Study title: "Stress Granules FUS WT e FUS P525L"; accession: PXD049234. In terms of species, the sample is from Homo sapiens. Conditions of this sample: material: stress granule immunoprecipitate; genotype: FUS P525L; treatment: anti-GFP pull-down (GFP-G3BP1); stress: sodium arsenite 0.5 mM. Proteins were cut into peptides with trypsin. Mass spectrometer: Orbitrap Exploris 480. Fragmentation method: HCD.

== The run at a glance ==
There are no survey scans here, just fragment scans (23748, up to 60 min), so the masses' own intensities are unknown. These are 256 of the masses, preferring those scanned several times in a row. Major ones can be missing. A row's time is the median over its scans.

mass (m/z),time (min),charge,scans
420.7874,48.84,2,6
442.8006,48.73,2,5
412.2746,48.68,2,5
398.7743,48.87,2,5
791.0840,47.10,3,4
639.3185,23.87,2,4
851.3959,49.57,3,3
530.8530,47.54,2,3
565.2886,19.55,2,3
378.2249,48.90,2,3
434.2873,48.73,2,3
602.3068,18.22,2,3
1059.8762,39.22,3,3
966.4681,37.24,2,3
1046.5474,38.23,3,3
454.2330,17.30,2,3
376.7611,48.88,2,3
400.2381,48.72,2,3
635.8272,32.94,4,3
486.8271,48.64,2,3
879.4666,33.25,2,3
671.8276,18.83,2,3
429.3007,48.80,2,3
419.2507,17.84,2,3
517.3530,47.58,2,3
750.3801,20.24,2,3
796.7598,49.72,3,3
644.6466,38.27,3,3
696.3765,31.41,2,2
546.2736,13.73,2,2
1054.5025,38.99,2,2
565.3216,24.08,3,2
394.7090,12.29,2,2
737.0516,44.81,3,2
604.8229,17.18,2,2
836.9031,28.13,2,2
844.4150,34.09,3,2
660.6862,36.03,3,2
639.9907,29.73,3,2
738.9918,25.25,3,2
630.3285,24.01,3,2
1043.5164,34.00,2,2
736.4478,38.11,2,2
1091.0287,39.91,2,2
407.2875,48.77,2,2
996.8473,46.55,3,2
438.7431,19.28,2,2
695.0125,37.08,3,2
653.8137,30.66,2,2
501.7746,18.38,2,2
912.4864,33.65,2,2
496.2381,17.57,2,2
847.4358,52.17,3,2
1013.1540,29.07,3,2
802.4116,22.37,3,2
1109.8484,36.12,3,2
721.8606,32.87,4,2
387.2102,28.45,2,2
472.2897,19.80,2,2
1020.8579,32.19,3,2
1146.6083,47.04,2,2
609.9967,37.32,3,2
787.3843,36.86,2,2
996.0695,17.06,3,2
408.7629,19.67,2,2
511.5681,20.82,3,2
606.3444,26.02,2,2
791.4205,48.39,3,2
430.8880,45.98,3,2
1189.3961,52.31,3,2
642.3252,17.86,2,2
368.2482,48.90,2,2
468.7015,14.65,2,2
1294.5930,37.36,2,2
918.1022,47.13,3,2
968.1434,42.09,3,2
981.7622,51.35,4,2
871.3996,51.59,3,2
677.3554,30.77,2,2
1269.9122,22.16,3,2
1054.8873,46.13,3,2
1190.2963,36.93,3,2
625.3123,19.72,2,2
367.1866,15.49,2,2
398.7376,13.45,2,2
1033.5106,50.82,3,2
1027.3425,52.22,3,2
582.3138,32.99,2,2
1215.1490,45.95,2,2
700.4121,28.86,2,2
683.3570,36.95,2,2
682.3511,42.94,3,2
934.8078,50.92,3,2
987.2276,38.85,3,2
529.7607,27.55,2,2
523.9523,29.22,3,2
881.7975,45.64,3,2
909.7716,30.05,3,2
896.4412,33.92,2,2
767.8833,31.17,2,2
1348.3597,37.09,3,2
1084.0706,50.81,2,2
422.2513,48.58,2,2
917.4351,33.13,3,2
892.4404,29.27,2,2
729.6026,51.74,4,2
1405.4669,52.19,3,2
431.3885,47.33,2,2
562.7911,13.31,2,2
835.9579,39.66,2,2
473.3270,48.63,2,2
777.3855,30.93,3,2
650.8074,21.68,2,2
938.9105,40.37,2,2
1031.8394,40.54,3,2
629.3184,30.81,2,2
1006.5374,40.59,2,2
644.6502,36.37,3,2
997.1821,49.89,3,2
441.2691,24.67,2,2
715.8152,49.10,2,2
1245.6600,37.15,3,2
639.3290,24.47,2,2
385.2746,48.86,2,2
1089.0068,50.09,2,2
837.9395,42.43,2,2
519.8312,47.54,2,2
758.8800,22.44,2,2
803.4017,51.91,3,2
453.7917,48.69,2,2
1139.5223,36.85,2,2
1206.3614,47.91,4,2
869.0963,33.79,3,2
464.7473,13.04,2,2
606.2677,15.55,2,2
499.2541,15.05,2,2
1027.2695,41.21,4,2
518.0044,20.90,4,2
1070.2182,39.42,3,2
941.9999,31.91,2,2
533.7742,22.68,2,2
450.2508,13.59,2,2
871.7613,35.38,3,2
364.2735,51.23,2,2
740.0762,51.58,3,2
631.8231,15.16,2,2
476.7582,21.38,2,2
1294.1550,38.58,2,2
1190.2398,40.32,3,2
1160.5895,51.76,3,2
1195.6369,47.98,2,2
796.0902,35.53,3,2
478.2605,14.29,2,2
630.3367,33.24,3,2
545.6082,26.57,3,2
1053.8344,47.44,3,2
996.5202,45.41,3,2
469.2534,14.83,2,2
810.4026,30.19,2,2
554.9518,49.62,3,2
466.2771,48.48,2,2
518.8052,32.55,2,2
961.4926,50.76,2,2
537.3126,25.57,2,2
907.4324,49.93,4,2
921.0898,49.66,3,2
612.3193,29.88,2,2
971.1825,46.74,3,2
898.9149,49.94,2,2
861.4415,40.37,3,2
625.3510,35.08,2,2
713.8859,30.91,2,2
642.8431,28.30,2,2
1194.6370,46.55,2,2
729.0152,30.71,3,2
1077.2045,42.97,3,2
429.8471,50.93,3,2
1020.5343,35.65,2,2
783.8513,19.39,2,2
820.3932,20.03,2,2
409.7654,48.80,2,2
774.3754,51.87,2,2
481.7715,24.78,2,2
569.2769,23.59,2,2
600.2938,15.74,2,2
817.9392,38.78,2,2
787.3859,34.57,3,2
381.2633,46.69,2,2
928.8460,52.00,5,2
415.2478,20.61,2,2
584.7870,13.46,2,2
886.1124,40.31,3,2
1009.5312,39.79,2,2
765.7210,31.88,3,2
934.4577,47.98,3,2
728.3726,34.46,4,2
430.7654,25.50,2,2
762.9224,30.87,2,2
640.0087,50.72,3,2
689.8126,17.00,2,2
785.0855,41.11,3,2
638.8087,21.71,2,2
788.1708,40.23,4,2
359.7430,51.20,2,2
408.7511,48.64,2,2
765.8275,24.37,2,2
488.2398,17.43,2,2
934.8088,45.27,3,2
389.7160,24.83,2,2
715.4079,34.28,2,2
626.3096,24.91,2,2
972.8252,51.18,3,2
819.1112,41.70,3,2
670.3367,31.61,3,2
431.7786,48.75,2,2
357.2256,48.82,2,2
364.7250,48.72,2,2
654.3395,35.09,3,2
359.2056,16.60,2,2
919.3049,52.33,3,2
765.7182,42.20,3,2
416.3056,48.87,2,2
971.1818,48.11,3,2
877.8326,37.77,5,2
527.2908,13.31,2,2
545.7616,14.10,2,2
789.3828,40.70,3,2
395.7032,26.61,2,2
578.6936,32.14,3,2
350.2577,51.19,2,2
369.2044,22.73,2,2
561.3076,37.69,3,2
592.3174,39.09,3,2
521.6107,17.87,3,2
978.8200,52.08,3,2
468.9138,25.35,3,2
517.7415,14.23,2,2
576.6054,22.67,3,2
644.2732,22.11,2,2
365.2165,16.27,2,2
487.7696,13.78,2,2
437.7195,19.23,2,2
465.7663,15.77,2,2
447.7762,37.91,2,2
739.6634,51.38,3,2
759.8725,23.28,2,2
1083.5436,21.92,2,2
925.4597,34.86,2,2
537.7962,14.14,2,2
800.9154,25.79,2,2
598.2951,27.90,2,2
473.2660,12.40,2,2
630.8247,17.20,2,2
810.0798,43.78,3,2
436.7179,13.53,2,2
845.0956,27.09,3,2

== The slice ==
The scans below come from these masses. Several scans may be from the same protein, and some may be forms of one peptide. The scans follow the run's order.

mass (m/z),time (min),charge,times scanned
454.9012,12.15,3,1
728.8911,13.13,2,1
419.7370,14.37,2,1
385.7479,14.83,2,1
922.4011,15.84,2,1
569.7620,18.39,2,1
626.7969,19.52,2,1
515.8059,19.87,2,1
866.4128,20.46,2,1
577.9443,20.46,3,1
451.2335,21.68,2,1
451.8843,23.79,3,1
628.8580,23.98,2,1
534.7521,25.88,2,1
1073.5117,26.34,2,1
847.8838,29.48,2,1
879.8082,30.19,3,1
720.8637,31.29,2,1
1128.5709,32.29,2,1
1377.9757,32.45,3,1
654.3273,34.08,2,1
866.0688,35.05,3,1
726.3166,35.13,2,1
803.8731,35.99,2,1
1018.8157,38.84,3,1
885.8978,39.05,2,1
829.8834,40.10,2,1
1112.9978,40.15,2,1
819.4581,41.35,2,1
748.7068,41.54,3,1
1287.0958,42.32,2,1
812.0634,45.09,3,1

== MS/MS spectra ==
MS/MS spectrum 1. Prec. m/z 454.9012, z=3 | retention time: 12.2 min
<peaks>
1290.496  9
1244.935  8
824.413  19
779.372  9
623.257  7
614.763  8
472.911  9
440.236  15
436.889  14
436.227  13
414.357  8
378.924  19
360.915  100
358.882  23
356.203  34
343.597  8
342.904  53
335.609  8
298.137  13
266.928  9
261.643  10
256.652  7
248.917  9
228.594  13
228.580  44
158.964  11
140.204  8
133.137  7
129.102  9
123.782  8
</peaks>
Proposed peptides: no reliable match

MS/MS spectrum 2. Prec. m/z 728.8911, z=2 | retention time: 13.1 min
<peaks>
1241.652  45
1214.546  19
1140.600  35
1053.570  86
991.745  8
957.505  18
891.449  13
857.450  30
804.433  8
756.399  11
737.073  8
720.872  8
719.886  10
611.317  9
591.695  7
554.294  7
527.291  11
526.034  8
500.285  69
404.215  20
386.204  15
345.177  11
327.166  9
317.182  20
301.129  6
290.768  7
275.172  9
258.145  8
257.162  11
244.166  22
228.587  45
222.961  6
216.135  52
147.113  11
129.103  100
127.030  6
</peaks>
Proposed peptides:
#1 SKTSPVTQQPQQK - secure, 99%
From: Exonuclease 3'-5' domain-containing protein 2 (EXD2, Q9NVH0)
Ions assigned:
<peaks>
1241.652  45 y11
1214.546  19 ?
1140.600  35 y10
1053.570  86 y9
991.745  8 ?
957.505  18 b9
891.449  13 ?
857.450  30 y7
804.433  8 ?
756.399  11 y6
737.073  8 ?
720.872  8 ?
719.886  10 precursor-18^2
611.317  9 y5-17
591.695  7 ?
554.294  7 internal PVTQQ
527.291  11 y9^2
526.034  8 ?
500.285  69 y4
404.215  20 b4
386.204  15 b4-18
345.177  11 ?
327.166  9 ?
317.182  20 b3
301.129  6 ?
290.768  7 ?
275.172  9 y2
258.145  8 y2-17
257.162  11 y2-18
244.166  22 ?
228.587  45 ?
222.961  6 ?
216.135  52 b2
147.113  11 y1
129.103  100 y1-18
127.030  6 ?
</peaks>

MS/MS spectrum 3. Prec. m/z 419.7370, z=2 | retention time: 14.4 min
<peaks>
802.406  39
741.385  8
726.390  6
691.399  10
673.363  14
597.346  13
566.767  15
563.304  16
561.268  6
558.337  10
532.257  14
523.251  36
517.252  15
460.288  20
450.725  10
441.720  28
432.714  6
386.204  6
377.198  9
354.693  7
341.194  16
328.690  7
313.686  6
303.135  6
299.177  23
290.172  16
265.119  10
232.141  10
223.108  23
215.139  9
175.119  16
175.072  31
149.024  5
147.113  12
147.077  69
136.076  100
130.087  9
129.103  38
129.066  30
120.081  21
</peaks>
Proposed peptides:
#1 FKDSTIK - probable, 90%
From: CCR4-NOT transcription complex subunit 1 (CNOT1, A5YKK6)
Ions assigned:
<peaks>
802.406  39 ?
741.385  8 ?
726.390  6 ?
691.399  10 y6
673.363  14 ?
597.346  13 ?
566.767  15 ?
563.304  16 y5
561.268  6 b5-18
558.337  10 ?
532.257  14 ?
523.251  36 ?
517.252  15 ?
460.288  20 ?
450.725  10 ?
441.720  28 ?
432.714  6 ?
386.204  6 ?
377.198  9 ?
354.693  7 ?
341.194  16 ?
328.690  7 ?
313.686  6 ?
303.135  6 ?
299.177  23 ?
290.172  16 ?
265.119  10 ?
232.141  10 ?
223.108  23 ?
215.139  9 ?
175.119  16 ?
175.072  31 ?
149.024  5 ?
147.113  12 y1
147.077  69 ?
136.076  100 ?
130.087  9 y1-17
129.103  38 y1-18
129.066  30 ?
120.081  21 F immonium
</peaks>

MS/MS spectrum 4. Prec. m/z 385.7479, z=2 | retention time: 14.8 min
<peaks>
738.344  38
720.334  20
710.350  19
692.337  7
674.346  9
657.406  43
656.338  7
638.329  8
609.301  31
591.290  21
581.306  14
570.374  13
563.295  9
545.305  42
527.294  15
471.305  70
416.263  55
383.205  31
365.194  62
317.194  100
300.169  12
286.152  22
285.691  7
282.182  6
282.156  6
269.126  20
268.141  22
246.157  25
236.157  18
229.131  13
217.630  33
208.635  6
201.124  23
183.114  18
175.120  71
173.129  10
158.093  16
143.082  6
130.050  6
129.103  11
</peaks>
Proposed peptides:
#1 ISVPAKR - secure, 98%
From: Synaptopodin-2 (SYNPO2, Q9UMS6)
Ions assigned:
<peaks>
738.344  38 ?
720.334  20 ?
710.350  19 ?
692.337  7 ?
674.346  9 ?
657.406  43 y6
656.338  7 ?
638.329  8 ?
609.301  31 ?
591.290  21 ?
581.306  14 ?
570.374  13 y5
563.295  9 ?
545.305  42 ?
527.294  15 ?
471.305  70 y4
416.263  55 ?
383.205  31 ?
365.194  62 ?
317.194  100 ?
300.169  12 ?
286.152  22 ?
285.691  7 y5^2
282.182  6 b3-18
282.156  6 ?
269.126  20 ?
268.141  22 ?
246.157  25 ?
236.157  18 y4^2
229.131  13 ?
217.630  33 ?
208.635  6 ?
201.124  23 b2
183.114  18 b2-18
175.120  71 y1
173.129  10 a2
158.093  16 y1-17
143.082  6 ?
130.050  6 ?
129.103  11 ?
</peaks>

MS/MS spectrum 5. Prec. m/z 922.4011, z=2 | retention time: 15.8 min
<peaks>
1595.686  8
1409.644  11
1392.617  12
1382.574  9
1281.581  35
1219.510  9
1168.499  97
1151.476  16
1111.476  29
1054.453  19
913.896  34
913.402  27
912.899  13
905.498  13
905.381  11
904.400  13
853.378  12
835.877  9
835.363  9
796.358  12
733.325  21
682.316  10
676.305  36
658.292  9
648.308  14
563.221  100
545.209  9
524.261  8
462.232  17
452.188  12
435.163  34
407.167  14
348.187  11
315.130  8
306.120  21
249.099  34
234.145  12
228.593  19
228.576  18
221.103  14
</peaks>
Proposed peptides:
#1 (-17.03)-QHGEQLGGGGSGGGGYNNSK - secure, 99%
From: Pumilio homolog 1 (PUM1, Q14671)
Ions assigned:
<peaks>
1595.686  8 ?
1409.644  11 y16
1392.617  12 y16-17
1382.574  9 b16
1281.581  35 y15
1219.510  9 b15
1168.499  97 y14
1151.476  16 y14-17
1111.476  29 y13
1054.453  19 y12
913.896  34 precursor-17^2
913.402  27 precursor-18^2
912.899  13 ?
905.498  13 ?
905.381  11 ?
904.400  13 ?
853.378  12 y9
835.877  9 ?
835.363  9 y9-18
796.358  12 y8
733.325  21 b7
682.316  10 y6
676.305  36 b6
658.292  9 b6-18
648.308  14 a6
563.221  100 b5
545.209  9 b5-18
524.261  8 ?
462.232  17 y4
452.188  12 internal HGEQ
435.163  34 b4
407.167  14 a4
348.187  11 y3
315.130  8 internal GEQ
306.120  21 b3
249.099  34 b2
234.145  12 y2
228.593  19 ?
228.576  18 ?
221.103  14 a2
</peaks>

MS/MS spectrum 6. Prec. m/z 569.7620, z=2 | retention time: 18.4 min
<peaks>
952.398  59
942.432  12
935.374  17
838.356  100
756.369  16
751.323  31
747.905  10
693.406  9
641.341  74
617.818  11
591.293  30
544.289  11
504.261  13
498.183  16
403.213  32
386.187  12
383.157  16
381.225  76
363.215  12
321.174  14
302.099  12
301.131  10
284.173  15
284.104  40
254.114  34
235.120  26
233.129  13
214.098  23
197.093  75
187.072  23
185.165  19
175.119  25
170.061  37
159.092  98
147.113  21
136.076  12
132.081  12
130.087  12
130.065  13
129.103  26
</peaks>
Proposed peptides:
#1 VN(-17.03)GEDPYPHK - favoured, 75%
From: Lysine--tRNA ligase (KARS1, Q15046), if the peptide is right
Ions assigned:
<peaks>
952.398  59 ?
942.432  12 y8
935.374  17 ?
838.356  100 ?
756.369  16 y6
751.323  31 ?
747.905  10 ?
693.406  9 ?
641.341  74 y5
617.818  11 ?
591.293  30 ?
544.289  11 y4
504.261  13 ?
498.183  16 b5
403.213  32 ?
386.187  12 ?
383.157  16 b4
381.225  76 y3
363.215  12 y3-18
321.174  14 y5^2
302.099  12 internal GED
301.131  10 ?
284.173  15 y2
284.104  40 ?
254.114  34 b3
235.120  26 ?
233.129  13 ?
214.098  23 ?
197.093  75 b2
187.072  23 ?
185.165  19 ?
175.119  25 ?
170.061  37 ?
159.092  98 ?
147.113  21 y1
136.076  12 Y immonium
132.081  12 ?
130.087  12 y1-17
130.065  13 ?
129.103  26 y1-18
</peaks>

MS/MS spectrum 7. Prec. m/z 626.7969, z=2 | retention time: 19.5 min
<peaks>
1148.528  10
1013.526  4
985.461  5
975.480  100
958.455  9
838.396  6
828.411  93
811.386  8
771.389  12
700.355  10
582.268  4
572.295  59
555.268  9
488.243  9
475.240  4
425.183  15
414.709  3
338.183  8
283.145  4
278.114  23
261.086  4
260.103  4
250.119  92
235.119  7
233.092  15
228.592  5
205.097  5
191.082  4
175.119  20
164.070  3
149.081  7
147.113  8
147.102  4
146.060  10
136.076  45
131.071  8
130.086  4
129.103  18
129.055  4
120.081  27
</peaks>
Proposed peptides:
#1 NYFGAQPHYR - secure, 99%
From: Centrosomal protein of 57 kDa (CEP57, Q86XR8)
Ions assigned:
<peaks>
1148.528  10 ?
1013.526  4 ?
985.461  5 ?
975.480  100 y8
958.455  9 y8-17
838.396  6 ?
828.411  93 y7
811.386  8 y7-17
771.389  12 y6
700.355  10 y5
582.268  4 ?
572.295  59 y4
555.268  9 y4-17
488.243  9 y8^2
475.240  4 y3
425.183  15 b3
414.709  3 y7^2
338.183  8 y2
283.145  4 ?
278.114  23 b2
261.086  4 b2-17
260.103  4 b2-18
250.119  92 a2
235.119  7 internal PH
233.092  15 ?
228.592  5 ?
205.097  5 internal FG
191.082  4 ?
175.119  20 y1
164.070  3 ?
149.081  7 ?
147.113  8 ?
147.102  4 ?
146.060  10 ?
136.076  45 Y immonium
131.071  8 ?
130.086  4 ?
129.103  18 ?
129.055  4 ?
120.081  27 F immonium
</peaks>

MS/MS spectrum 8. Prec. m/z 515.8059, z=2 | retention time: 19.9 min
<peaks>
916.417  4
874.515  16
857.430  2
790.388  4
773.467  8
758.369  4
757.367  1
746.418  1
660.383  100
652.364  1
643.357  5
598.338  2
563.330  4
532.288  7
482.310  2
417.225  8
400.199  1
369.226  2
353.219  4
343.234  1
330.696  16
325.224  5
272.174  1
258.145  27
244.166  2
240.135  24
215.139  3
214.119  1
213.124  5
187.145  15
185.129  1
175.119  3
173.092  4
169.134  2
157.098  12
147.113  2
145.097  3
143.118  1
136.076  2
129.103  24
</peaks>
Proposed peptides: not identified

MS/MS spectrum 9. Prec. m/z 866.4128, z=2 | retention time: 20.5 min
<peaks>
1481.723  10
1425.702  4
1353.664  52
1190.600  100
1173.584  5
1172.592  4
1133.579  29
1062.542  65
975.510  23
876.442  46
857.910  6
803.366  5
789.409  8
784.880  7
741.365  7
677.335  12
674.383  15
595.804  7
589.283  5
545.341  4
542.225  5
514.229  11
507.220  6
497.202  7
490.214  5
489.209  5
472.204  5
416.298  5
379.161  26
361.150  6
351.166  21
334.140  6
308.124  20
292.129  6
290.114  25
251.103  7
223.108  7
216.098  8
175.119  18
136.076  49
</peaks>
Proposed peptides:
#1 YSGAYGASVSDEELKR - secure, 99%
From: MICOS complex subunit MIC19 (CHCHD3, Q9NX63)
Ions assigned:
<peaks>
1481.723  10 y14
1425.702  4 ?
1353.664  52 y12
1190.600  100 y11
1173.584  5 y11-17
1172.592  4 y11-18
1133.579  29 y10
1062.542  65 y9
975.510  23 y8
876.442  46 y7
857.910  6 ?
803.366  5 ?
789.409  8 y6
784.880  7 y15^2
741.365  7 y14^2
677.335  12 y12^2
674.383  15 y5
595.804  7 y11^2
589.283  5 ?
545.341  4 y4
542.225  5 b5
514.229  11 a5
507.220  6 ?
497.202  7 ?
490.214  5 ?
489.209  5 ?
472.204  5 ?
416.298  5 y3
379.161  26 b4
361.150  6 b4-18
351.166  21 a4
334.140  6 ?
308.124  20 b3
292.129  6 internal GAY
290.114  25 b3-18
251.103  7 b2
223.108  7 a2
216.098  8 internal SGA
175.119  18 y1
136.076  49 Y immonium
</peaks>

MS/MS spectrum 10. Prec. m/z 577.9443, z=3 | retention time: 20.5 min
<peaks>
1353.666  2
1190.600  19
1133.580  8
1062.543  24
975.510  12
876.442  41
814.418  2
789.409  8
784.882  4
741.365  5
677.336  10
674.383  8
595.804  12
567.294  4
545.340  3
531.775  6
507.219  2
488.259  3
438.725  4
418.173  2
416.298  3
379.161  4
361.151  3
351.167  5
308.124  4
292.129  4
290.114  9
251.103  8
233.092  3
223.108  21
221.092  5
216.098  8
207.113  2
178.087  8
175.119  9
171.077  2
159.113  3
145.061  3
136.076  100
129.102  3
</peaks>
The same neutral mass as scan 9, at another charge and at about the same time. Shared peaks include scan 9's y9, y10, y11, y11^2, y12, y12^2, y14^2 and y15^2.
Proposed peptides:
#1 YSGAYGASVSDEELKR - secure, 99%
From: MICOS complex subunit MIC19 (CHCHD3, Q9NX63)
Ions assigned:
<peaks>
1353.666  2 y12
1190.600  19 y11
1133.580  8 y10
1062.543  24 y9
975.510  12 y8
876.442  41 y7
814.418  2 ?
789.409  8 y6
784.882  4 y15^2
741.365  5 y14^2
677.336  10 y12^2
674.383  8 y5
595.804  12 y11^2
567.294  4 y10^2
545.340  3 y4
531.775  6 y9^2
507.219  2 ?
488.259  3 y8^2
438.725  4 y7^2
418.173  2 ?
416.298  3 y3
379.161  4 b4
361.151  3 b4-18
351.167  5 a4
308.124  4 b3
292.129  4 internal GAY
290.114  9 b3-18
251.103  8 b2
233.092  3 b2-18
223.108  21 a2
221.092  5 internal YG
216.098  8 internal SGA
207.113  2 ?
178.087  8 ?
175.119  9 y1
171.077  2 ?
159.113  3 ?
145.061  3 internal SG
136.076  100 Y immonium
129.102  3 ?
</peaks>

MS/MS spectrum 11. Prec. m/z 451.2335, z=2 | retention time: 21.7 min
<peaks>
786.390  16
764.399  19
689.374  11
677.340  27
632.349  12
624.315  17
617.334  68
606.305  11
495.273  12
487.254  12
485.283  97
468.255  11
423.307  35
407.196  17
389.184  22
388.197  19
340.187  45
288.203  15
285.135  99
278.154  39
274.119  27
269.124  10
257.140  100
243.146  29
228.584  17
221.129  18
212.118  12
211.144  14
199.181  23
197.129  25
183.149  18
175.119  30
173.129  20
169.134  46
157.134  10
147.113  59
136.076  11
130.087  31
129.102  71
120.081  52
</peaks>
Proposed peptides:
#1 HFPIEMK - secure, 99%
From: Exonuclease 3'-5' domain-containing protein 2 (EXD2, Q9NVH0)
Ions assigned:
<peaks>
786.390  16 ?
764.399  19 y6
689.374  11 ?
677.340  27 ?
632.349  12 ?
624.315  17 b5
617.334  68 y5
606.305  11 b5-18
495.273  12 b4
487.254  12 internal FPIE
485.283  97 ?
468.255  11 ?
423.307  35 ?
407.196  17 y3
389.184  22 y3-18
388.197  19 ?
340.187  45 internal PIE
288.203  15 ?
285.135  99 b2
278.154  39 y2
274.119  27 ?
269.124  10 ?
257.140  100 a2
243.146  29 ?
228.584  17 ?
221.129  18 ?
212.118  12 ?
211.144  14 internal PI
199.181  23 ?
197.129  25 ?
183.149  18 internal PI-28
175.119  30 ?
173.129  20 ?
169.134  46 ?
157.134  10 ?
147.113  59 y1
136.076  11 ?
130.087  31 y1-17
129.102  71 y1-18
120.081  52 F immonium
</peaks>

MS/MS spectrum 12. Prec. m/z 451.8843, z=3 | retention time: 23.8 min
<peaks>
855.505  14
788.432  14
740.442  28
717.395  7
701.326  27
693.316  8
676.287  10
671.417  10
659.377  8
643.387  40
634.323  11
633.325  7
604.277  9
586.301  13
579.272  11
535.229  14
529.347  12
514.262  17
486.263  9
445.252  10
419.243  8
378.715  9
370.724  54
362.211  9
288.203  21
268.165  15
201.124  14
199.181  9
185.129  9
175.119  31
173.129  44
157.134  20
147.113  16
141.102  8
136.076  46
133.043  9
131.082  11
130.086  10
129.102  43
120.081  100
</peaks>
Proposed peptides:
#1 EREVFNC(+57.02)MLR - secure, 99%
From: CCR4-NOT transcription complex subunit 1 (CNOT1, A5YKK6)
Ions assigned:
<peaks>
855.505  14 ?
788.432  14 ?
740.442  28 ?
717.395  7 ?
701.326  27 ?
693.316  8 y5
676.287  10 y5-17
671.417  10 ?
659.377  8 ?
643.387  40 ?
634.323  11 ?
633.325  7 ?
604.277  9 ?
586.301  13 ?
579.272  11 y4
535.229  14 ?
529.347  12 ?
514.262  17 b4
486.263  9 ?
445.252  10 ?
419.243  8 y3
378.715  9 ?
370.724  54 ?
362.211  9 ?
288.203  21 y2
268.165  15 ?
201.124  14 ?
199.181  9 ?
185.129  9 ?
175.119  31 y1
173.129  44 ?
157.134  20 ?
147.113  16 ?
141.102  8 ?
136.076  46 ?
133.043  9 C(cam) immonium
131.082  11 ?
130.086  10 ?
129.102  43 ?
120.081  100 F immonium
</peaks>

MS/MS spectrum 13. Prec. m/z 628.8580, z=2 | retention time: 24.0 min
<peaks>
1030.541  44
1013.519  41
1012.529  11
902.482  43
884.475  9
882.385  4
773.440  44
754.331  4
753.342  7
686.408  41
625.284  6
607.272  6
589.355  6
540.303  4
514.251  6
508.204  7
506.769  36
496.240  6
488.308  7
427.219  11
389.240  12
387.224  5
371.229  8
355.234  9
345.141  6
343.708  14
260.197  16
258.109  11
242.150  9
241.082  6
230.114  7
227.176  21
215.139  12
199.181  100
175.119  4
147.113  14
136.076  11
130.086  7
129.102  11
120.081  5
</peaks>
Proposed peptides:
#1 LIQESPTVELK - secure, 99%
From: Centrosomal protein of 57 kDa (CEP57, Q86XR8)
Ions assigned:
<peaks>
1030.541  44 y9
1013.519  41 y9-17
1012.529  11 y9-18
902.482  43 y8
884.475  9 y8-18
882.385  4 ?
773.440  44 y7
754.331  4 ?
753.342  7 ?
686.408  41 y6
625.284  6 ?
607.272  6 ?
589.355  6 y5
540.303  4 internal PTVEL
514.251  6 ?
508.204  7 ?
506.769  36 y9-18^2
496.240  6 ?
488.308  7 y4
427.219  11 internal PTVE
389.240  12 y3
387.224  5 y7^2
371.229  8 y3-18
355.234  9 b3
345.141  6 internal QES
343.708  14 y6^2
260.197  16 y2
258.109  11 internal QE
242.150  9 internal IQ
241.082  6 ?
230.114  7 internal QE-28
227.176  21 b2
215.139  12 ?
199.181  100 a2
175.119  4 ?
147.113  14 y1
136.076  11 ?
130.086  7 y1-17
129.102  11 y1-18
120.081  5 ?
</peaks>

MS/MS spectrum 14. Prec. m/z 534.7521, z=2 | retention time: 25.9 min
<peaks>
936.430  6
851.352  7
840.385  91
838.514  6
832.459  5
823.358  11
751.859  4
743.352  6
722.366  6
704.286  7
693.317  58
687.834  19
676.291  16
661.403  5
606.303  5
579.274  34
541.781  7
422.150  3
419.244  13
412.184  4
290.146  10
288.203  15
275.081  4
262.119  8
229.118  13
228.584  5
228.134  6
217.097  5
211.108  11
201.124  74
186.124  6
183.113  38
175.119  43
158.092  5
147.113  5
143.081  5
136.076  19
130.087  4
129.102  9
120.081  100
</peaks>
Compared with scan 12, this peptide measures about 285.14 Da lighter. The peaks in common include that scan's y1, y2, y3, y4 and y5. Shifted by that mass: scan 12's b4 to 229.118 (b2 here).
Proposed peptides:
#1 EVFNC(+57.02)MLR - secure, 99%
From: CCR4-NOT transcription complex subunit 1 (CNOT1, A5YKK6)
Ions assigned:
<peaks>
936.430  6 ?
851.352  7 ?
840.385  91 y6
838.514  6 ?
832.459  5 ?
823.358  11 y6-17
751.859  4 ?
743.352  6 ?
722.366  6 ?
704.286  7 ?
693.317  58 y5
687.834  19 ?
676.291  16 y5-17
661.403  5 ?
606.303  5 ?
579.274  34 y4
541.781  7 ?
422.150  3 internal FNC(+57.02)
419.244  13 y3
412.184  4 y6-17^2
290.146  10 ?
288.203  15 y2
275.081  4 internal NC(+57.02)
262.119  8 internal FN
229.118  13 b2
228.584  5 ?
228.134  6 ?
217.097  5 ?
211.108  11 b2-18
201.124  74 a2
186.124  6 ?
183.113  38 ?
175.119  43 y1
158.092  5 y1-17
147.113  5 ?
143.081  5 ?
136.076  19 ?
130.087  4 ?
129.102  9 ?
120.081  100 F immonium
</peaks>

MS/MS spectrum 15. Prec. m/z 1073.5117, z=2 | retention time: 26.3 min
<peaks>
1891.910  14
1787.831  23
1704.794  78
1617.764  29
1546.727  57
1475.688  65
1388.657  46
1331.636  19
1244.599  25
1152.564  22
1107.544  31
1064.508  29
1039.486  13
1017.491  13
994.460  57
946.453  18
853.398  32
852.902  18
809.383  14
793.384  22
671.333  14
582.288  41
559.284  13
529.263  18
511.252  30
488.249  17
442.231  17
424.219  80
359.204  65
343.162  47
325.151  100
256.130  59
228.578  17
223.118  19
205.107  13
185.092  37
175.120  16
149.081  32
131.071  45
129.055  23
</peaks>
Proposed peptides:
#1 (+42.01)-AAASVSAASGSHLSNSFAEPSR - secure, 99%
From: Centrosomal protein of 57 kDa (CEP57, Q86XR8)
Ions assigned:
<peaks>
1891.910  14 ?
1787.831  23 b19
1704.794  78 y17
1617.764  29 y16
1546.727  57 y15
1475.688  65 y14
1388.657  46 y13
1331.636  19 y12
1244.599  25 y11
1152.564  22 b13
1107.544  31 y10
1064.508  29 precursor-18^2
1039.486  13 b12
1017.491  13 ?
994.460  57 y9
946.453  18 ?
853.398  32 y17^2 isotope
852.902  18 y17^2
809.383  14 y16^2
793.384  22 y7
671.333  14 b8
582.288  41 b7-18
559.284  13 y5
529.263  18 b6
511.252  30 b6-18
488.249  17 y4
442.231  17 b5
424.219  80 b5-18
359.204  65 y3
343.162  47 b4
325.151  100 b4-18
256.130  59 b3
228.578  17 ?
223.118  19 ?
205.107  13 ?
185.092  37 b2
175.120  16 y1
149.081  32 ?
131.071  45 ?
129.055  23 ?
</peaks>

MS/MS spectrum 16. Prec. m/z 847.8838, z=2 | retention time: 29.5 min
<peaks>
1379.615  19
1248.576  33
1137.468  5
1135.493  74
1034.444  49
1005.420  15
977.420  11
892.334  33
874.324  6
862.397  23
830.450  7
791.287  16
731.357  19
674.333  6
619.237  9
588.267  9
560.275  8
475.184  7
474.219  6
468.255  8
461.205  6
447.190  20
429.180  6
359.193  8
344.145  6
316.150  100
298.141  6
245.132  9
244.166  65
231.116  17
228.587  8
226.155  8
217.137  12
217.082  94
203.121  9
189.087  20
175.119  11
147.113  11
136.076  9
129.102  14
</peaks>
Proposed peptides:
#1 SEVMLTGDMGSLDDPK - secure, 99%
From: Fibronectin type III domain-containing protein 3B (FNDC3B, Q53EP0)
Ions assigned:
<peaks>
1379.615  19 y13
1248.576  33 y12
1137.468  5 ?
1135.493  74 y11
1034.444  49 y10
1005.420  15 ?
977.420  11 y9
892.334  33 ?
874.324  6 ?
862.397  23 y8
830.450  7 ?
791.287  16 ?
731.357  19 y7
674.333  6 y6
619.237  9 ?
588.267  9 ?
560.275  8 b5
475.184  7 ?
474.219  6 y4
468.255  8 ?
461.205  6 ?
447.190  20 b4
429.180  6 b4-18
359.193  8 y3
344.145  6 internal LDD
316.150  100 b3
298.141  6 b3-18
245.132  9 internal ML
244.166  65 y2
231.116  17 internal VM
228.587  8 ?
226.155  8 y2-18
217.137  12 internal ML-28
217.082  94 b2
203.121  9 internal VM-28
189.087  20 a2
175.119  11 ?
147.113  11 y1
136.076  9 ?
129.102  14 y1-18
</peaks>

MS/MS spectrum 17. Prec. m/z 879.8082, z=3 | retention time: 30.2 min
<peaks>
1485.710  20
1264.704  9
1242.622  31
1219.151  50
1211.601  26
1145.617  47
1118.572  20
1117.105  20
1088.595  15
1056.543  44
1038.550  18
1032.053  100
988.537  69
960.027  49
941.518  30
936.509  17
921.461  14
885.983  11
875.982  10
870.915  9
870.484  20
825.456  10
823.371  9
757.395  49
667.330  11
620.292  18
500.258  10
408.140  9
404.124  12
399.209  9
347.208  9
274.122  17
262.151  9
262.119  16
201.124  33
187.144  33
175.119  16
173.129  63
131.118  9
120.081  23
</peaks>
Proposed peptides:
#1 TVFGGLSGPATTQRPGLSPALGGPGVSR - probable, 90%
From: Arf-GAP with Rho-GAP domain, ANK repeat and PH domain-containing protein 3 (ARAP3, Q8WWN8)
Ions assigned:
<peaks>
1485.710  20 ?
1264.704  9 y14
1242.622  31 ?
1219.151  50 y26^2
1211.601  26 ?
1145.617  47 y25^2
1118.572  20 ?
1117.105  20 y24^2
1088.595  15 y23^2
1056.543  44 ?
1038.550  18 ?
1032.053  100 y22^2
988.537  69 y21^2
960.027  49 y20^2
941.518  30 ?
936.509  17 ?
921.461  14 ?
885.983  11 ?
875.982  10 y18^2
870.915  9 ?
870.484  20 ?
825.456  10 y17^2
823.371  9 ?
757.395  49 ?
667.330  11 ?
620.292  18 ?
500.258  10 ?
408.140  9 ?
404.124  12 ?
399.209  9 ?
347.208  9 ?
274.122  17 ?
262.151  9 y2
262.119  16 internal FGG
201.124  33 b2
187.144  33 ?
175.119  16 y1
173.129  63 a2
131.118  9 ?
120.081  23 F immonium
</peaks>
Another precursor seems to contribute: IC(+57.02)DQWDALGSLTHSR (2+, m/z 879.91): 274.122 b2; 399.209 y3; 500.258 y4; 757.395 y7; 870.484 y8; 941.518 y9; 1056.543 y10; 1242.622 y11; 1485.710 y13

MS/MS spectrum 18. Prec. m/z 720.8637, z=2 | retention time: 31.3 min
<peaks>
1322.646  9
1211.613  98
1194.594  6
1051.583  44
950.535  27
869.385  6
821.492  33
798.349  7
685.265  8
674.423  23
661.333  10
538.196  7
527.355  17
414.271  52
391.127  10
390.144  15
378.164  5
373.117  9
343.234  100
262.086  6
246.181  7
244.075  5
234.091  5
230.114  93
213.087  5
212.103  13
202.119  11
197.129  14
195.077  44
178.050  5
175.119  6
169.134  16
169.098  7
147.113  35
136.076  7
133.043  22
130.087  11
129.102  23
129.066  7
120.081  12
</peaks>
Proposed peptides:
#1 TQC(+57.02)TEFFLAPVK - secure, 99%
From: Synaptopodin-2 (SYNPO2, Q9UMS6)
Ions assigned:
<peaks>
1322.646  9 y11-17
1211.613  98 y10
1194.594  6 y10-17
1051.583  44 y9
950.535  27 y8
869.385  6 ?
821.492  33 y7
798.349  7 ?
685.265  8 ?
674.423  23 y6
661.333  10 y11-18^2
538.196  7 internal C(+57.02)TEF
527.355  17 y5
414.271  52 y4
391.127  10 internal C(+57.02)TE
390.144  15 b3
378.164  5 internal TEF
373.117  9 b3-17
343.234  100 y3
262.086  6 internal C(+57.02)T
246.181  7 y2
244.075  5 internal C(+57.02)T-18
234.091  5 internal C(+57.02)T-28
230.114  93 b2
213.087  5 b2-17
212.103  13 b2-18
202.119  11 a2
197.129  14 internal PV
195.077  44 ?
178.050  5 ?
175.119  6 ?
169.134  16 internal PV-28
169.098  7 internal AP
147.113  35 y1
136.076  7 ?
133.043  22 C(cam) immonium
130.087  11 y1-17
129.102  23 y1-18
129.066  7 ?
120.081  12 F immonium
</peaks>

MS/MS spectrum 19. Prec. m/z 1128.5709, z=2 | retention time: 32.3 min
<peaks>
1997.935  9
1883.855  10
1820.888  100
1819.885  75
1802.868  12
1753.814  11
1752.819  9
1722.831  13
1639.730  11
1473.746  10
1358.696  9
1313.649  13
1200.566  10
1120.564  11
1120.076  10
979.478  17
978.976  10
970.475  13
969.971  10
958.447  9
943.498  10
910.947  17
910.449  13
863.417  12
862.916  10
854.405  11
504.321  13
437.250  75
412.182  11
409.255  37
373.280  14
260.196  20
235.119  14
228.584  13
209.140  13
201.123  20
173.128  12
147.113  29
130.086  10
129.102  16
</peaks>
Proposed peptides: unidentified

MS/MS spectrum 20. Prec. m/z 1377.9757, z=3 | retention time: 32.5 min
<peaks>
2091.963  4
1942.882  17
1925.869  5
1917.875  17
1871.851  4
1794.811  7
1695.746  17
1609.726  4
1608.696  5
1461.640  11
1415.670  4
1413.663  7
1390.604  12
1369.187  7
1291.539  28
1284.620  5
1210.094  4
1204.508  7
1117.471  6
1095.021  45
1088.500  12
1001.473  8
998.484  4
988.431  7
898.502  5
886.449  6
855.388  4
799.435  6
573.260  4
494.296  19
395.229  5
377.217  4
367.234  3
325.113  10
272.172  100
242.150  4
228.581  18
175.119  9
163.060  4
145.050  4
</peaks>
Proposed peptides:
#1 LQAGKEC(+57.02)VDSPVEGGQSEAPPSLVSFAVSSEGTEQGEDPR selected as M+1 - secure, 99%
From: Synaptopodin-2 (SYNPO2, Q9UMS6)
Ions assigned:
<peaks>
2091.963  4 y20
1942.882  17 b19
1925.869  5 b19-17
1917.875  17 ?
1871.851  4 b18
1794.811  7 y17
1695.746  17 y16
1609.726  4 ?
1608.696  5 y15
1461.640  11 y14
1415.670  4 ?
1413.663  7 b13
1390.604  12 y13
1369.187  7 ?
1291.539  28 y12
1284.620  5 b12
1210.094  4 ?
1204.508  7 y11
1117.471  6 y10
1095.021  45 y21^2
1088.500  12 b10
1001.473  8 b9
998.484  4 ?
988.431  7 y9
898.502  5 ?
886.449  6 b8
855.388  4 ?
799.435  6 ?
573.260  4 y5
494.296  19 internal PPSLV
395.229  5 internal PPSL
377.217  4 ?
367.234  3 ?
325.113  10 ?
272.172  100 y2
242.150  4 b2
228.581  18 ?
175.119  9 y1
163.060  4 ?
145.050  4 ?
</peaks>

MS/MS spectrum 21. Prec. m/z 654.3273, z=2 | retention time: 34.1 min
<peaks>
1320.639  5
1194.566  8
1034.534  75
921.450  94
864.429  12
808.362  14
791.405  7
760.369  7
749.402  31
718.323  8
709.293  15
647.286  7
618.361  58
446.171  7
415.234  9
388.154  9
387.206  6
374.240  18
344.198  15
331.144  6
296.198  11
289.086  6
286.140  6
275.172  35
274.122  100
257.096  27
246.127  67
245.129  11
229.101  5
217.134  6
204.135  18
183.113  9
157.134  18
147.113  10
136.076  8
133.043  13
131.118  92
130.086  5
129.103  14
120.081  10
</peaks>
Proposed peptides:
#1 LC(+57.02)LGDMPFVAGK - secure, 99%
From: Centrosomal protein of 57 kDa (CEP57, Q86XR8)
Ions assigned:
<peaks>
1320.639  5 ?
1194.566  8 y11
1034.534  75 y10
921.450  94 y9
864.429  12 y8
808.362  14 ?
791.405  7 ?
760.369  7 ?
749.402  31 y7
718.323  8 ?
709.293  15 ?
647.286  7 ?
618.361  58 y6
446.171  7 internal C(+57.02)LGD
415.234  9 internal PFVA
388.154  9 ?
387.206  6 b3
374.240  18 y4
344.198  15 internal PFV
331.144  6 internal C(+57.02)LG
296.198  11 ?
289.086  6 ?
286.140  6 internal LGD
275.172  35 y3
274.122  100 b2
257.096  27 ?
246.127  67 a2
245.129  11 internal PF
229.101  5 internal MP
217.134  6 internal PF-28
204.135  18 y2
183.113  9 ?
157.134  18 ?
147.113  10 y1
136.076  8 ?
133.043  13 C(cam) immonium
131.118  92 ?
130.086  5 y1-17
129.103  14 y1-18
120.081  10 F immonium
</peaks>

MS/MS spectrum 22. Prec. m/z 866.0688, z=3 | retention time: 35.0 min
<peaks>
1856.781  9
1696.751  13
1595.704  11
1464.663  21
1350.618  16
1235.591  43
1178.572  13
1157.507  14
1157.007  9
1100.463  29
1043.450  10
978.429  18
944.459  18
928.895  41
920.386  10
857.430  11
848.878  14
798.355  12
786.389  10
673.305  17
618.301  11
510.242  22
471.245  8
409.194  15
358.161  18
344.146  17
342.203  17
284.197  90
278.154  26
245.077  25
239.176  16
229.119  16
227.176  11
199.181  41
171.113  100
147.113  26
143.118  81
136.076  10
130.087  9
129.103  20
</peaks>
Proposed peptides:
#1 AVLIDEVC(+57.02)TMNDGPHSALYTMMK - secure, 99%
From: Pumilio homolog 1 (PUM1, Q14671)
Ions assigned:
<peaks>
1856.781  9 y16
1696.751  13 y15
1595.704  11 y14
1464.663  21 y13
1350.618  16 y12
1235.591  43 y11
1178.572  13 y10
1157.507  14 y20^2 isotope
1157.007  9 y20^2
1100.463  29 y19^2
1043.450  10 ?
978.429  18 y17^2
944.459  18 y8
928.895  41 y16^2
920.386  10 y16-17^2
857.430  11 y7
848.878  14 y15^2
798.355  12 y14^2
786.389  10 y6
673.305  17 y5
618.301  11 y11^2
510.242  22 y4
471.245  8 internal LIDE
409.194  15 y3
358.161  18 internal IDE
344.146  17 internal DEV
342.203  17 internal LID
284.197  90 b3
278.154  26 y2
245.077  25 internal DE
239.176  16 ?
229.119  16 internal ID
227.176  11 internal LI
199.181  41 internal LI-28
171.113  100 b2
147.113  26 y1
143.118  81 a2
136.076  10 Y immonium
130.087  9 y1-17
129.103  20 y1-18
</peaks>

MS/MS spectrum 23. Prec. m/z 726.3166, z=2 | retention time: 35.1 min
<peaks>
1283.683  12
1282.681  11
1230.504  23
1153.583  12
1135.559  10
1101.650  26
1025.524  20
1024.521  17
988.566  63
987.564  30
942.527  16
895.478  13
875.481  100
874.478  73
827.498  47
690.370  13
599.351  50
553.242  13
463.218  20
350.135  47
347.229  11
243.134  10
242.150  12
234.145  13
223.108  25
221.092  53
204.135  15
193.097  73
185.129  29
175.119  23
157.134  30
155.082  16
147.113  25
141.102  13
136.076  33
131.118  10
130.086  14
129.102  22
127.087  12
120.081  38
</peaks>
Proposed peptides:
#1 C(+39.99)LFSHVDFSGDGK - outside chance, 35%
From: CCR4-NOT transcription complex subunit 1 (CNOT1, A5YKK6), if the peptide is right
Ions assigned:
<peaks>
1283.683  12 ?
1282.681  11 ?
1230.504  23 b11-18
1153.583  12 ?
1135.559  10 ?
1101.650  26 ?
1025.524  20 ?
1024.521  17 ?
988.566  63 ?
987.564  30 ?
942.527  16 ?
895.478  13 ?
875.481  100 ?
874.478  73 ?
827.498  47 ?
690.370  13 ?
599.351  50 ?
553.242  13 ?
463.218  20 y5
350.135  47 ?
347.229  11 ?
243.134  10 ?
242.150  12 ?
234.145  13 ?
223.108  25 ?
221.092  53 ?
204.135  15 y2
193.097  73 ?
185.129  29 ?
175.119  23 ?
157.134  30 ?
155.082  16 ?
147.113  25 y1
141.102  13 ?
136.076  33 ?
131.118  10 ?
130.086  14 y1-17
129.102  22 y1-18
127.087  12 ?
120.081  38 F immonium
</peaks>

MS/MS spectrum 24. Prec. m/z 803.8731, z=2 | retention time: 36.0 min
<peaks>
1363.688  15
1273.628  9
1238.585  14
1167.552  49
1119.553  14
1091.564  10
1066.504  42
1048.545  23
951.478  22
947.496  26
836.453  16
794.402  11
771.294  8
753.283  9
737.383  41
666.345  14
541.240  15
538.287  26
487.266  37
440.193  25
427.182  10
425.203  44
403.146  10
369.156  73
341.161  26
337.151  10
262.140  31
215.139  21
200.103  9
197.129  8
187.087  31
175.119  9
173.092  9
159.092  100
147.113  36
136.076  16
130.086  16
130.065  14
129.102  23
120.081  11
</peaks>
Proposed peptides:
#1 (-17.03)-QAWATDDVAQIYDK - secure, 99%
From: CCR4-NOT transcription complex subunit 1 (CNOT1, A5YKK6)
Ions assigned:
<peaks>
1363.688  15 ?
1273.628  9 ?
1238.585  14 y11
1167.552  49 y10
1119.553  14 ?
1091.564  10 ?
1066.504  42 y9
1048.545  23 ?
951.478  22 y8
947.496  26 ?
836.453  16 y7
794.402  11 ?
771.294  8 b7
753.283  9 b7-18
737.383  41 y6
666.345  14 y5
541.240  15 b5
538.287  26 y4
487.266  37 ?
440.193  25 b4
427.182  10 ?
425.203  44 y3
403.146  10 internal ATDD
369.156  73 b3
341.161  26 a3
337.151  10 ?
262.140  31 y2
215.139  21 ?
200.103  9 internal AQ
197.129  8 ?
187.087  31 ?
175.119  9 ?
173.092  9 internal AT
159.092  100 W immonium
147.113  36 y1
136.076  16 Y immonium
130.086  16 y1-17
130.065  14 ?
129.102  23 y1-18
120.081  11 ?
</peaks>

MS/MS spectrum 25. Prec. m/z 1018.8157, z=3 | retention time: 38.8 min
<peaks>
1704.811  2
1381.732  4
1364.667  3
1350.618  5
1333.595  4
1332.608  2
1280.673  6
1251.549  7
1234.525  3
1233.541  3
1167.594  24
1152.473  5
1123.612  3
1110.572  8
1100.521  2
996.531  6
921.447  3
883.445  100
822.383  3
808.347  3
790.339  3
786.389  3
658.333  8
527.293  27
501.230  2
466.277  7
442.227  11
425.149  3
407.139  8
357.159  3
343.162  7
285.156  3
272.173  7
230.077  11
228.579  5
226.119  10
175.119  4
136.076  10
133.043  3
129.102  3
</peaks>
Proposed peptides:
#1 NDIGTSGYSQEVVC(+57.02)YTLGNIPQMPSAPR - secure, 99%
From: Fibronectin type III domain-containing protein 3B (FNDC3B, Q53EP0)
Ions assigned:
<peaks>
1704.811  2 y15
1381.732  4 y13
1364.667  3 ?
1350.618  5 b13
1333.595  4 b13-17
1332.608  2 b13-18
1280.673  6 y12
1251.549  7 b12
1234.525  3 b12-17
1233.541  3 b12-18
1167.594  24 y11
1152.473  5 b11
1123.612  3 ?
1110.572  8 y10
1100.521  2 ?
996.531  6 y9
921.447  3 ?
883.445  100 y8
822.383  3 ?
808.347  3 b8
790.339  3 b8-18
786.389  3 y7
658.333  8 y6
527.293  27 y5
501.230  2 b5
466.277  7 ?
442.227  11 y8^2
425.149  3 internal C(+57.02)YT
407.139  8 internal C(+57.02)YT-18
357.159  3 internal PQM
343.162  7 b3
285.156  3 internal LGN
272.173  7 y2
230.077  11 b2
228.579  5 ?
226.119  10 internal PQ
175.119  4 y1
136.076  10 Y immonium
133.043  3 C(cam) immonium
129.102  3 ?
</peaks>

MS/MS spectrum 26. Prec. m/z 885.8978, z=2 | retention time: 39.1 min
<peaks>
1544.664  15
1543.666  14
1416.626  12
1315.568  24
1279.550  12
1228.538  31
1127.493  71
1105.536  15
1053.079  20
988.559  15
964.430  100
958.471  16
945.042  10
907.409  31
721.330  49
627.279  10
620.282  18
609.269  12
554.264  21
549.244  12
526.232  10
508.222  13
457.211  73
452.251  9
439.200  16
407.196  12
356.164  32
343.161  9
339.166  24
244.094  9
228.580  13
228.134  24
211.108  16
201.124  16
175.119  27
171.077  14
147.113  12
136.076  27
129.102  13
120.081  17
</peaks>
Proposed peptides:
#1 VQDC(+57.02)YFYQIFMEK - secure, 99%
From: Ubiquitin carboxyl-terminal hydrolase CYLD (CYLD, Q9NQC7)
Ions assigned:
<peaks>
1544.664  15 y11 isotope
1543.666  14 y11
1416.626  12 ?
1315.568  24 ?
1279.550  12 ?
1228.538  31 ?
1127.493  71 ?
1105.536  15 y8
1053.079  20 ?
988.559  15 ?
964.430  100 ?
958.471  16 y7
945.042  10 ?
907.409  31 ?
721.330  49 ?
627.279  10 ?
620.282  18 ?
609.269  12 ?
554.264  21 y4
549.244  12 ?
526.232  10 ?
508.222  13 ?
457.211  73 ?
452.251  9 ?
439.200  16 internal FYQ
407.196  12 y3
356.164  32 ?
343.161  9 b3
339.166  24 ?
244.094  9 ?
228.580  13 ?
228.134  24 b2
211.108  16 b2-17
201.124  16 ?
175.119  27 ?
171.077  14 ?
147.113  12 y1
136.076  27 Y immonium
129.102  13 y1-18
120.081  17 F immonium
</peaks>

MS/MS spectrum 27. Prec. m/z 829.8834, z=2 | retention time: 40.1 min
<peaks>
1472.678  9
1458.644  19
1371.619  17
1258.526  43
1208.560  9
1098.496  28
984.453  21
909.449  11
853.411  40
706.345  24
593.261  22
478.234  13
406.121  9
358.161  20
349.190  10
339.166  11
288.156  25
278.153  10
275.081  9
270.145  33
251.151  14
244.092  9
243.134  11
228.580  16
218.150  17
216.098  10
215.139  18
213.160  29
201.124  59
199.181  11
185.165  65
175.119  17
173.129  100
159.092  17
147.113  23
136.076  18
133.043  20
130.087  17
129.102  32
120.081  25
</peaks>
Proposed peptides:
#1 SLSLC(+57.02)NMFLDEMAK - secure, 99%
From: Nck-associated protein 1 (NCKAP1, Q9Y2A7)
Ions assigned:
<peaks>
1472.678  9 ?
1458.644  19 y12
1371.619  17 y11
1258.526  43 y10
1208.560  9 ?
1098.496  28 y9
984.453  21 y8
909.449  11 ?
853.411  40 y7
706.345  24 y6
593.261  22 y5
478.234  13 y4
406.121  9 internal C(+57.02)NM
358.161  20 internal LDE
349.190  10 y3
339.166  11 ?
288.156  25 b3
278.153  10 ?
275.081  9 internal C(+57.02)N
270.145  33 b3-18
251.151  14 ?
244.092  9 ?
243.134  11 ?
228.580  16 ?
218.150  17 y2
216.098  10 ?
215.139  18 ?
213.160  29 ?
201.124  59 b2
199.181  11 ?
185.165  65 ?
175.119  17 ?
173.129  100 a2
159.092  17 ?
147.113  23 y1
136.076  18 ?
133.043  20 C(cam) immonium
130.087  17 y1-17
129.102  32 y1-18
120.081  25 F immonium
</peaks>

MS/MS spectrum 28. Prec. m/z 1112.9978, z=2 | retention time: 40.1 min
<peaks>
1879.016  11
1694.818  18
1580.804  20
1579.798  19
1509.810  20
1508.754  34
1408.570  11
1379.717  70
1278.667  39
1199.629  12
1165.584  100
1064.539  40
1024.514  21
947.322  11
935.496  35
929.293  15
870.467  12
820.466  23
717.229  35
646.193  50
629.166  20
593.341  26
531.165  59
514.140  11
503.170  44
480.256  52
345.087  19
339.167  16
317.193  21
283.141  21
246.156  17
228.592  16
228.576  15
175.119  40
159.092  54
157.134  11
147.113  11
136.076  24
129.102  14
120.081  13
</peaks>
Proposed peptides:
#1 C(+57.02)SN(-17.03)WDAETLTEDQVIYAAR - favoured, 70%
From: Exonuclease 3'-5' domain-containing protein 2 (EXD2, Q9NVH0), if the peptide is right
Ions assigned:
<peaks>
1879.016  11 ?
1694.818  18 y15
1580.804  20 y14 isotope
1579.798  19 y14
1509.810  20 ?
1508.754  34 y13
1408.570  11 ?
1379.717  70 y12
1278.667  39 y11
1199.629  12 ?
1165.584  100 y10
1064.539  40 y9
1024.514  21 ?
947.322  11 b8
935.496  35 y8
929.293  15 ?
870.467  12 ?
820.466  23 y7
717.229  35 b6
646.193  50 b5
629.166  20 b5-17
593.341  26 y5
531.165  59 b4
514.140  11 b4-17
503.170  44 a4
480.256  52 y4
345.087  19 b3
339.167  16 ?
317.193  21 y3
283.141  21 ?
246.156  17 y2
228.592  16 ?
228.576  15 ?
175.119  40 y1
159.092  54 W immonium
157.134  11 ?
147.113  11 ?
136.076  24 Y immonium
129.102  14 ?
120.081  13 ?
</peaks>

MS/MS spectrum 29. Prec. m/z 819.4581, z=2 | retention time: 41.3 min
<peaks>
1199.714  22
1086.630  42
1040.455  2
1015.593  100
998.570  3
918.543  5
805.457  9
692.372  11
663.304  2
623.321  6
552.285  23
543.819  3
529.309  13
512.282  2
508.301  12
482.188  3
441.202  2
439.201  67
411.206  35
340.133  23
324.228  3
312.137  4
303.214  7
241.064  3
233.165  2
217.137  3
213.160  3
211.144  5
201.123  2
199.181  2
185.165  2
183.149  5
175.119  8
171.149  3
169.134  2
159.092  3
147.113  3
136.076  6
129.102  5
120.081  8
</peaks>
Proposed peptides:
#1 C(+39.99)PVVLAPLLYPEKR - favoured, 75%
From: CCR4-NOT transcription complex subunit 1 (CNOT1, A5YKK6), if the peptide is right
Ions assigned:
<peaks>
1199.714  22 y10
1086.630  42 y9
1040.455  2 ?
1015.593  100 y8
998.570  3 y8-17
918.543  5 y7
805.457  9 y6
692.372  11 y5
663.304  2 ?
623.321  6 b6
552.285  23 b5
543.819  3 y9^2
529.309  13 y4
512.282  2 y4-17
508.301  12 y8^2
482.188  3 ?
441.202  2 ?
439.201  67 b4
411.206  35 a4
340.133  23 b3
324.228  3 internal PLL
312.137  4 a3
303.214  7 y2
241.064  3 b2
233.165  2 ?
217.137  3 ?
213.160  3 internal VL
211.144  5 internal PL
201.123  2 ?
199.181  2 ?
185.165  2 internal VL-28
183.149  5 internal PL-28
175.119  8 y1
171.149  3 ?
169.134  2 ?
159.092  3 ?
147.113  3 ?
136.076  6 Y immonium
129.102  5 ?
120.081  8 ?
</peaks>

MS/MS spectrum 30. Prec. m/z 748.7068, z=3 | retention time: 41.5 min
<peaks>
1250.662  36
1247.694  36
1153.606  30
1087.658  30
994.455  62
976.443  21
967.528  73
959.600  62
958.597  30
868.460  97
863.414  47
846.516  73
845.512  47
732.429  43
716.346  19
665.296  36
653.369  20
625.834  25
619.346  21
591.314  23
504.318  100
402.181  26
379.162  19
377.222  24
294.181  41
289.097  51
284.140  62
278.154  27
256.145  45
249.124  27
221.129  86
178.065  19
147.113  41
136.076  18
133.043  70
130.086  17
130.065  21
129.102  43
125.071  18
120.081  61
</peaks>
Proposed peptides:
#1 ETVKEEFMPWVSQYLVMK - secure, 99%
From: CCR4-NOT transcription complex subunit 1 (CNOT1, A5YKK6)
Ions assigned:
<peaks>
1250.662  36 y10
1247.694  36 ?
1153.606  30 y9
1087.658  30 ?
994.455  62 b8
976.443  21 b8-18
967.528  73 y8
959.600  62 ?
958.597  30 ?
868.460  97 y7
863.414  47 b7
846.516  73 ?
845.512  47 ?
732.429  43 ?
716.346  19 b6
665.296  36 ?
653.369  20 y5
625.834  25 y10^2
619.346  21 ?
591.314  23 ?
504.318  100 ?
402.181  26 ?
379.162  19 internal SQY
377.222  24 y3
294.181  41 ?
289.097  51 ?
284.140  62 ?
278.154  27 y2
256.145  45 ?
249.124  27 ?
221.129  86 ?
178.065  19 ?
147.113  41 y1
136.076  18 Y immonium
133.043  70 ?
130.086  17 y1-17
130.065  21 ?
129.102  43 y1-18
125.071  18 ?
120.081  61 F immonium
</peaks>
Another precursor seems to contribute: TFC(+57.02)QLILDPIFK (2+, m/z 747.90): 249.124 b2; 294.181 y2; 504.318 y4; 619.346 y5; 732.429 y6; 845.512 y7; 958.597 y8

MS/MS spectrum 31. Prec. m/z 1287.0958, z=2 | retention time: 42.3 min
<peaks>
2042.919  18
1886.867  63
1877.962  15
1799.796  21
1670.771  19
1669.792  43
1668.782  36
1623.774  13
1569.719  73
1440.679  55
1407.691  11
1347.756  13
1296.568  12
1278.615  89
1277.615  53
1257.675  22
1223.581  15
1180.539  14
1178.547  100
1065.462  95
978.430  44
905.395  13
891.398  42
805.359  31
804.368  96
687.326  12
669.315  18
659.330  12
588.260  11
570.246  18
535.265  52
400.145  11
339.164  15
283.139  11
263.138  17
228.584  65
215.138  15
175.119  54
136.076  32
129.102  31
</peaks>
Proposed peptides:
#1 SESGGLGVSMVEYVLSSSPGDSC(+57.02)LR - secure, 99%
From: Pumilio homolog 1 (PUM1, Q14671)
Ions assigned:
<peaks>
2042.919  18 y19
1886.867  63 y17
1877.962  15 ?
1799.796  21 ?
1670.771  19 ?
1669.792  43 y15 isotope
1668.782  36 y15
1623.774  13 ?
1569.719  73 y14
1440.679  55 y13
1407.691  11 ?
1347.756  13 ?
1296.568  12 b13
1278.615  89 ?
1277.615  53 y12
1257.675  22 ?
1223.581  15 ?
1180.539  14 ?
1178.547  100 y11
1065.462  95 y10
978.430  44 y9
905.395  13 b10
891.398  42 y8
805.359  31 ?
804.368  96 y7
687.326  12 b8
669.315  18 b8-18
659.330  12 ?
588.260  11 b7
570.246  18 b7-18
535.265  52 y4
400.145  11 b5-18
339.164  15 ?
283.139  11 ?
263.138  17 internal YV
228.584  65 ?
215.138  15 ?
175.119  54 y1
136.076  32 Y immonium
129.102  31 ?
</peaks>

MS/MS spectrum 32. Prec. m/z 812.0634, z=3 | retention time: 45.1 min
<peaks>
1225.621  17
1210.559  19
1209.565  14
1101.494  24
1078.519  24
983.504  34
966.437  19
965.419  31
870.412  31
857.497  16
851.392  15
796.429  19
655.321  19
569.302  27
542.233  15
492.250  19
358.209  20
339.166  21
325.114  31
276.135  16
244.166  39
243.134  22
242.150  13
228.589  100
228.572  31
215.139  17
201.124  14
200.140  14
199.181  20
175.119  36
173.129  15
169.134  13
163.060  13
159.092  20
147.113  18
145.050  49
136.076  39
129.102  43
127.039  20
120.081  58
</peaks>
Proposed peptides:
#1 GHFAELSQLLEMLNDSQYNPK - secure, 99%
From: ATP-dependent RNA helicase DDX24 (DDX24, Q9GZR7)
Ions assigned:
<peaks>
1225.621  17 b11
1210.559  19 y10 isotope
1209.565  14 y10
1101.494  24 ?
1078.519  24 y9
983.504  34 b9
966.437  19 ?
965.419  31 ?
870.412  31 b8
857.497  16 ?
851.392  15 y7
796.429  19 ?
655.321  19 b6
569.302  27 ?
542.233  15 b5
492.250  19 b9^2
358.209  20 y3
339.166  21 ?
325.114  31 ?
276.135  16 ?
244.166  39 y2
243.134  22 ?
242.150  13 ?
228.589  100 ?
228.572  31 ?
215.139  17 ?
201.124  14 ?
200.140  14 ?
199.181  20 ?
175.119  36 ?
173.129  15 ?
169.134  13 ?
163.060  13 ?
159.092  20 ?
147.113  18 y1
145.050  49 ?
136.076  39 Y immonium
129.102  43 y1-18
127.039  20 ?
120.081  58 F immonium
</peaks>

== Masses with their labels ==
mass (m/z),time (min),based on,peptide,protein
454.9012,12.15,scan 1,unassigned,-
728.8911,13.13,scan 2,SKTSPVTQQPQQK,EXD2
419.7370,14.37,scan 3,FKDSTIK,CNOT1
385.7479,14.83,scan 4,ISVPAKR,SYNPO2
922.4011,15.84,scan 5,(-17.03)-QHGEQLGGGGSGGGGYNNSK,PUM1
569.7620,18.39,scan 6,VN(-17.03)GEDPYPHK (uncertain),"KARS1, if the peptide is right"
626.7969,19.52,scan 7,NYFGAQPHYR,CEP57
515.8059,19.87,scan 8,unassigned,-
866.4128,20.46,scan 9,YSGAYGASVSDEELKR,CHCHD3
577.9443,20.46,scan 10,YSGAYGASVSDEELKR,CHCHD3
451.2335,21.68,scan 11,HFPIEMK,EXD2
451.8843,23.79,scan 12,EREVFNC(+57.02)MLR,CNOT1
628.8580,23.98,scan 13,LIQESPTVELK,CEP57
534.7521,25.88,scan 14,EVFNC(+57.02)MLR,CNOT1
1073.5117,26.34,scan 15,(+42.01)-AAASVSAASGSHLSNSFAEPSR,CEP57
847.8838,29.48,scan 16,SEVMLTGDMGSLDDPK,FNDC3B
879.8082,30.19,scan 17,TVFGGLSGPATTQRPGLSPALGGPGVSR,ARAP3
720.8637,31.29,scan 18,TQC(+57.02)TEFFLAPVK,SYNPO2
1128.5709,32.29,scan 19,unassigned,-
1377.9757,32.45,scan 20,LQAGKEC(+57.02)VDSPVEGGQSEAPPSLVSFAVSSEGTEQGEDPR selected as M+1,SYNPO2
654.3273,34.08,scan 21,LC(+57.02)LGDMPFVAGK,CEP57
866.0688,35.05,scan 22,AVLIDEVC(+57.02)TMNDGPHSALYTMMK,PUM1
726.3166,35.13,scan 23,C(+39.99)LFSHVDFSGDGK (only a guess),"CNOT1, if the peptide is right"
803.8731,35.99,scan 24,(-17.03)-QAWATDDVAQIYDK,CNOT1
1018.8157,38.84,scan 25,NDIGTSGYSQEVVC(+57.02)YTLGNIPQMPSAPR,FNDC3B
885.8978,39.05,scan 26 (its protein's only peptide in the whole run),VQDC(+57.02)YFYQIFMEK,CYLD (rests on one peptide)
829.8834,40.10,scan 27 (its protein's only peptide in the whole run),SLSLC(+57.02)NMFLDEMAK,NCKAP1 (rests on one peptide)
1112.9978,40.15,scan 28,C(+57.02)SN(-17.03)WDAETLTEDQVIYAAR (uncertain),"EXD2, if the peptide is right"
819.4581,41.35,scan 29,C(+39.99)PVVLAPLLYPEKR (uncertain),"CNOT1, if the peptide is right"
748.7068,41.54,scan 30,ETVKEEFMPWVSQYLVMK,CNOT1
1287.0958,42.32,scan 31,SESGGLGVSMVEYVLSSSPGDSC(+57.02)LR,PUM1
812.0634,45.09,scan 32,GHFAELSQLLEMLNDSQYNPK,DDX24

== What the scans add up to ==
- Scans 2 and 11: 2 peptides of Exonuclease 3'-5' domain-containing protein 2 (EXD2, Q9NVH0). These scans cover residues 34-46 and 442-448 of its 621 residues. Scan 28 may belong here too.
- Scans 3, 12, 14, 24 and 30: 5 peptides of CCR4-NOT transcription complex subunit 1 (CNOT1, A5YKK6). These scans cover residues 876-882, 884-893, 1120-1137 and 1601-1614 of its 2376 residues. Scans 23 and 29 may belong here too.
- Scans 4, 18 and 20: 3 peptides of Synaptopodin-2 (SYNPO2, Q9UMS6). These scans cover residues 126-137, 301-340 and 674-680 of its 1093 residues.
- Scans 5, 22 and 31: 3 peptides of Pumilio homolog 1 (PUM1, Q14671). These scans cover residues 88-107, 212-236 and 1095-1117 of its 1186 residues.
- Scans 7, 13, 15 and 21: 4 peptides of Centrosomal protein of 57 kDa (CEP57, Q86XR8). These scans cover residues 2-23, 274-295 and 384-394 of its 500 residues.
- Scans 16 and 25: 2 peptides of Fibronectin type III domain-containing protein 3B (FNDC3B, Q53EP0). These scans cover residues 455-482 and 1153-1168 of its 1204 residues.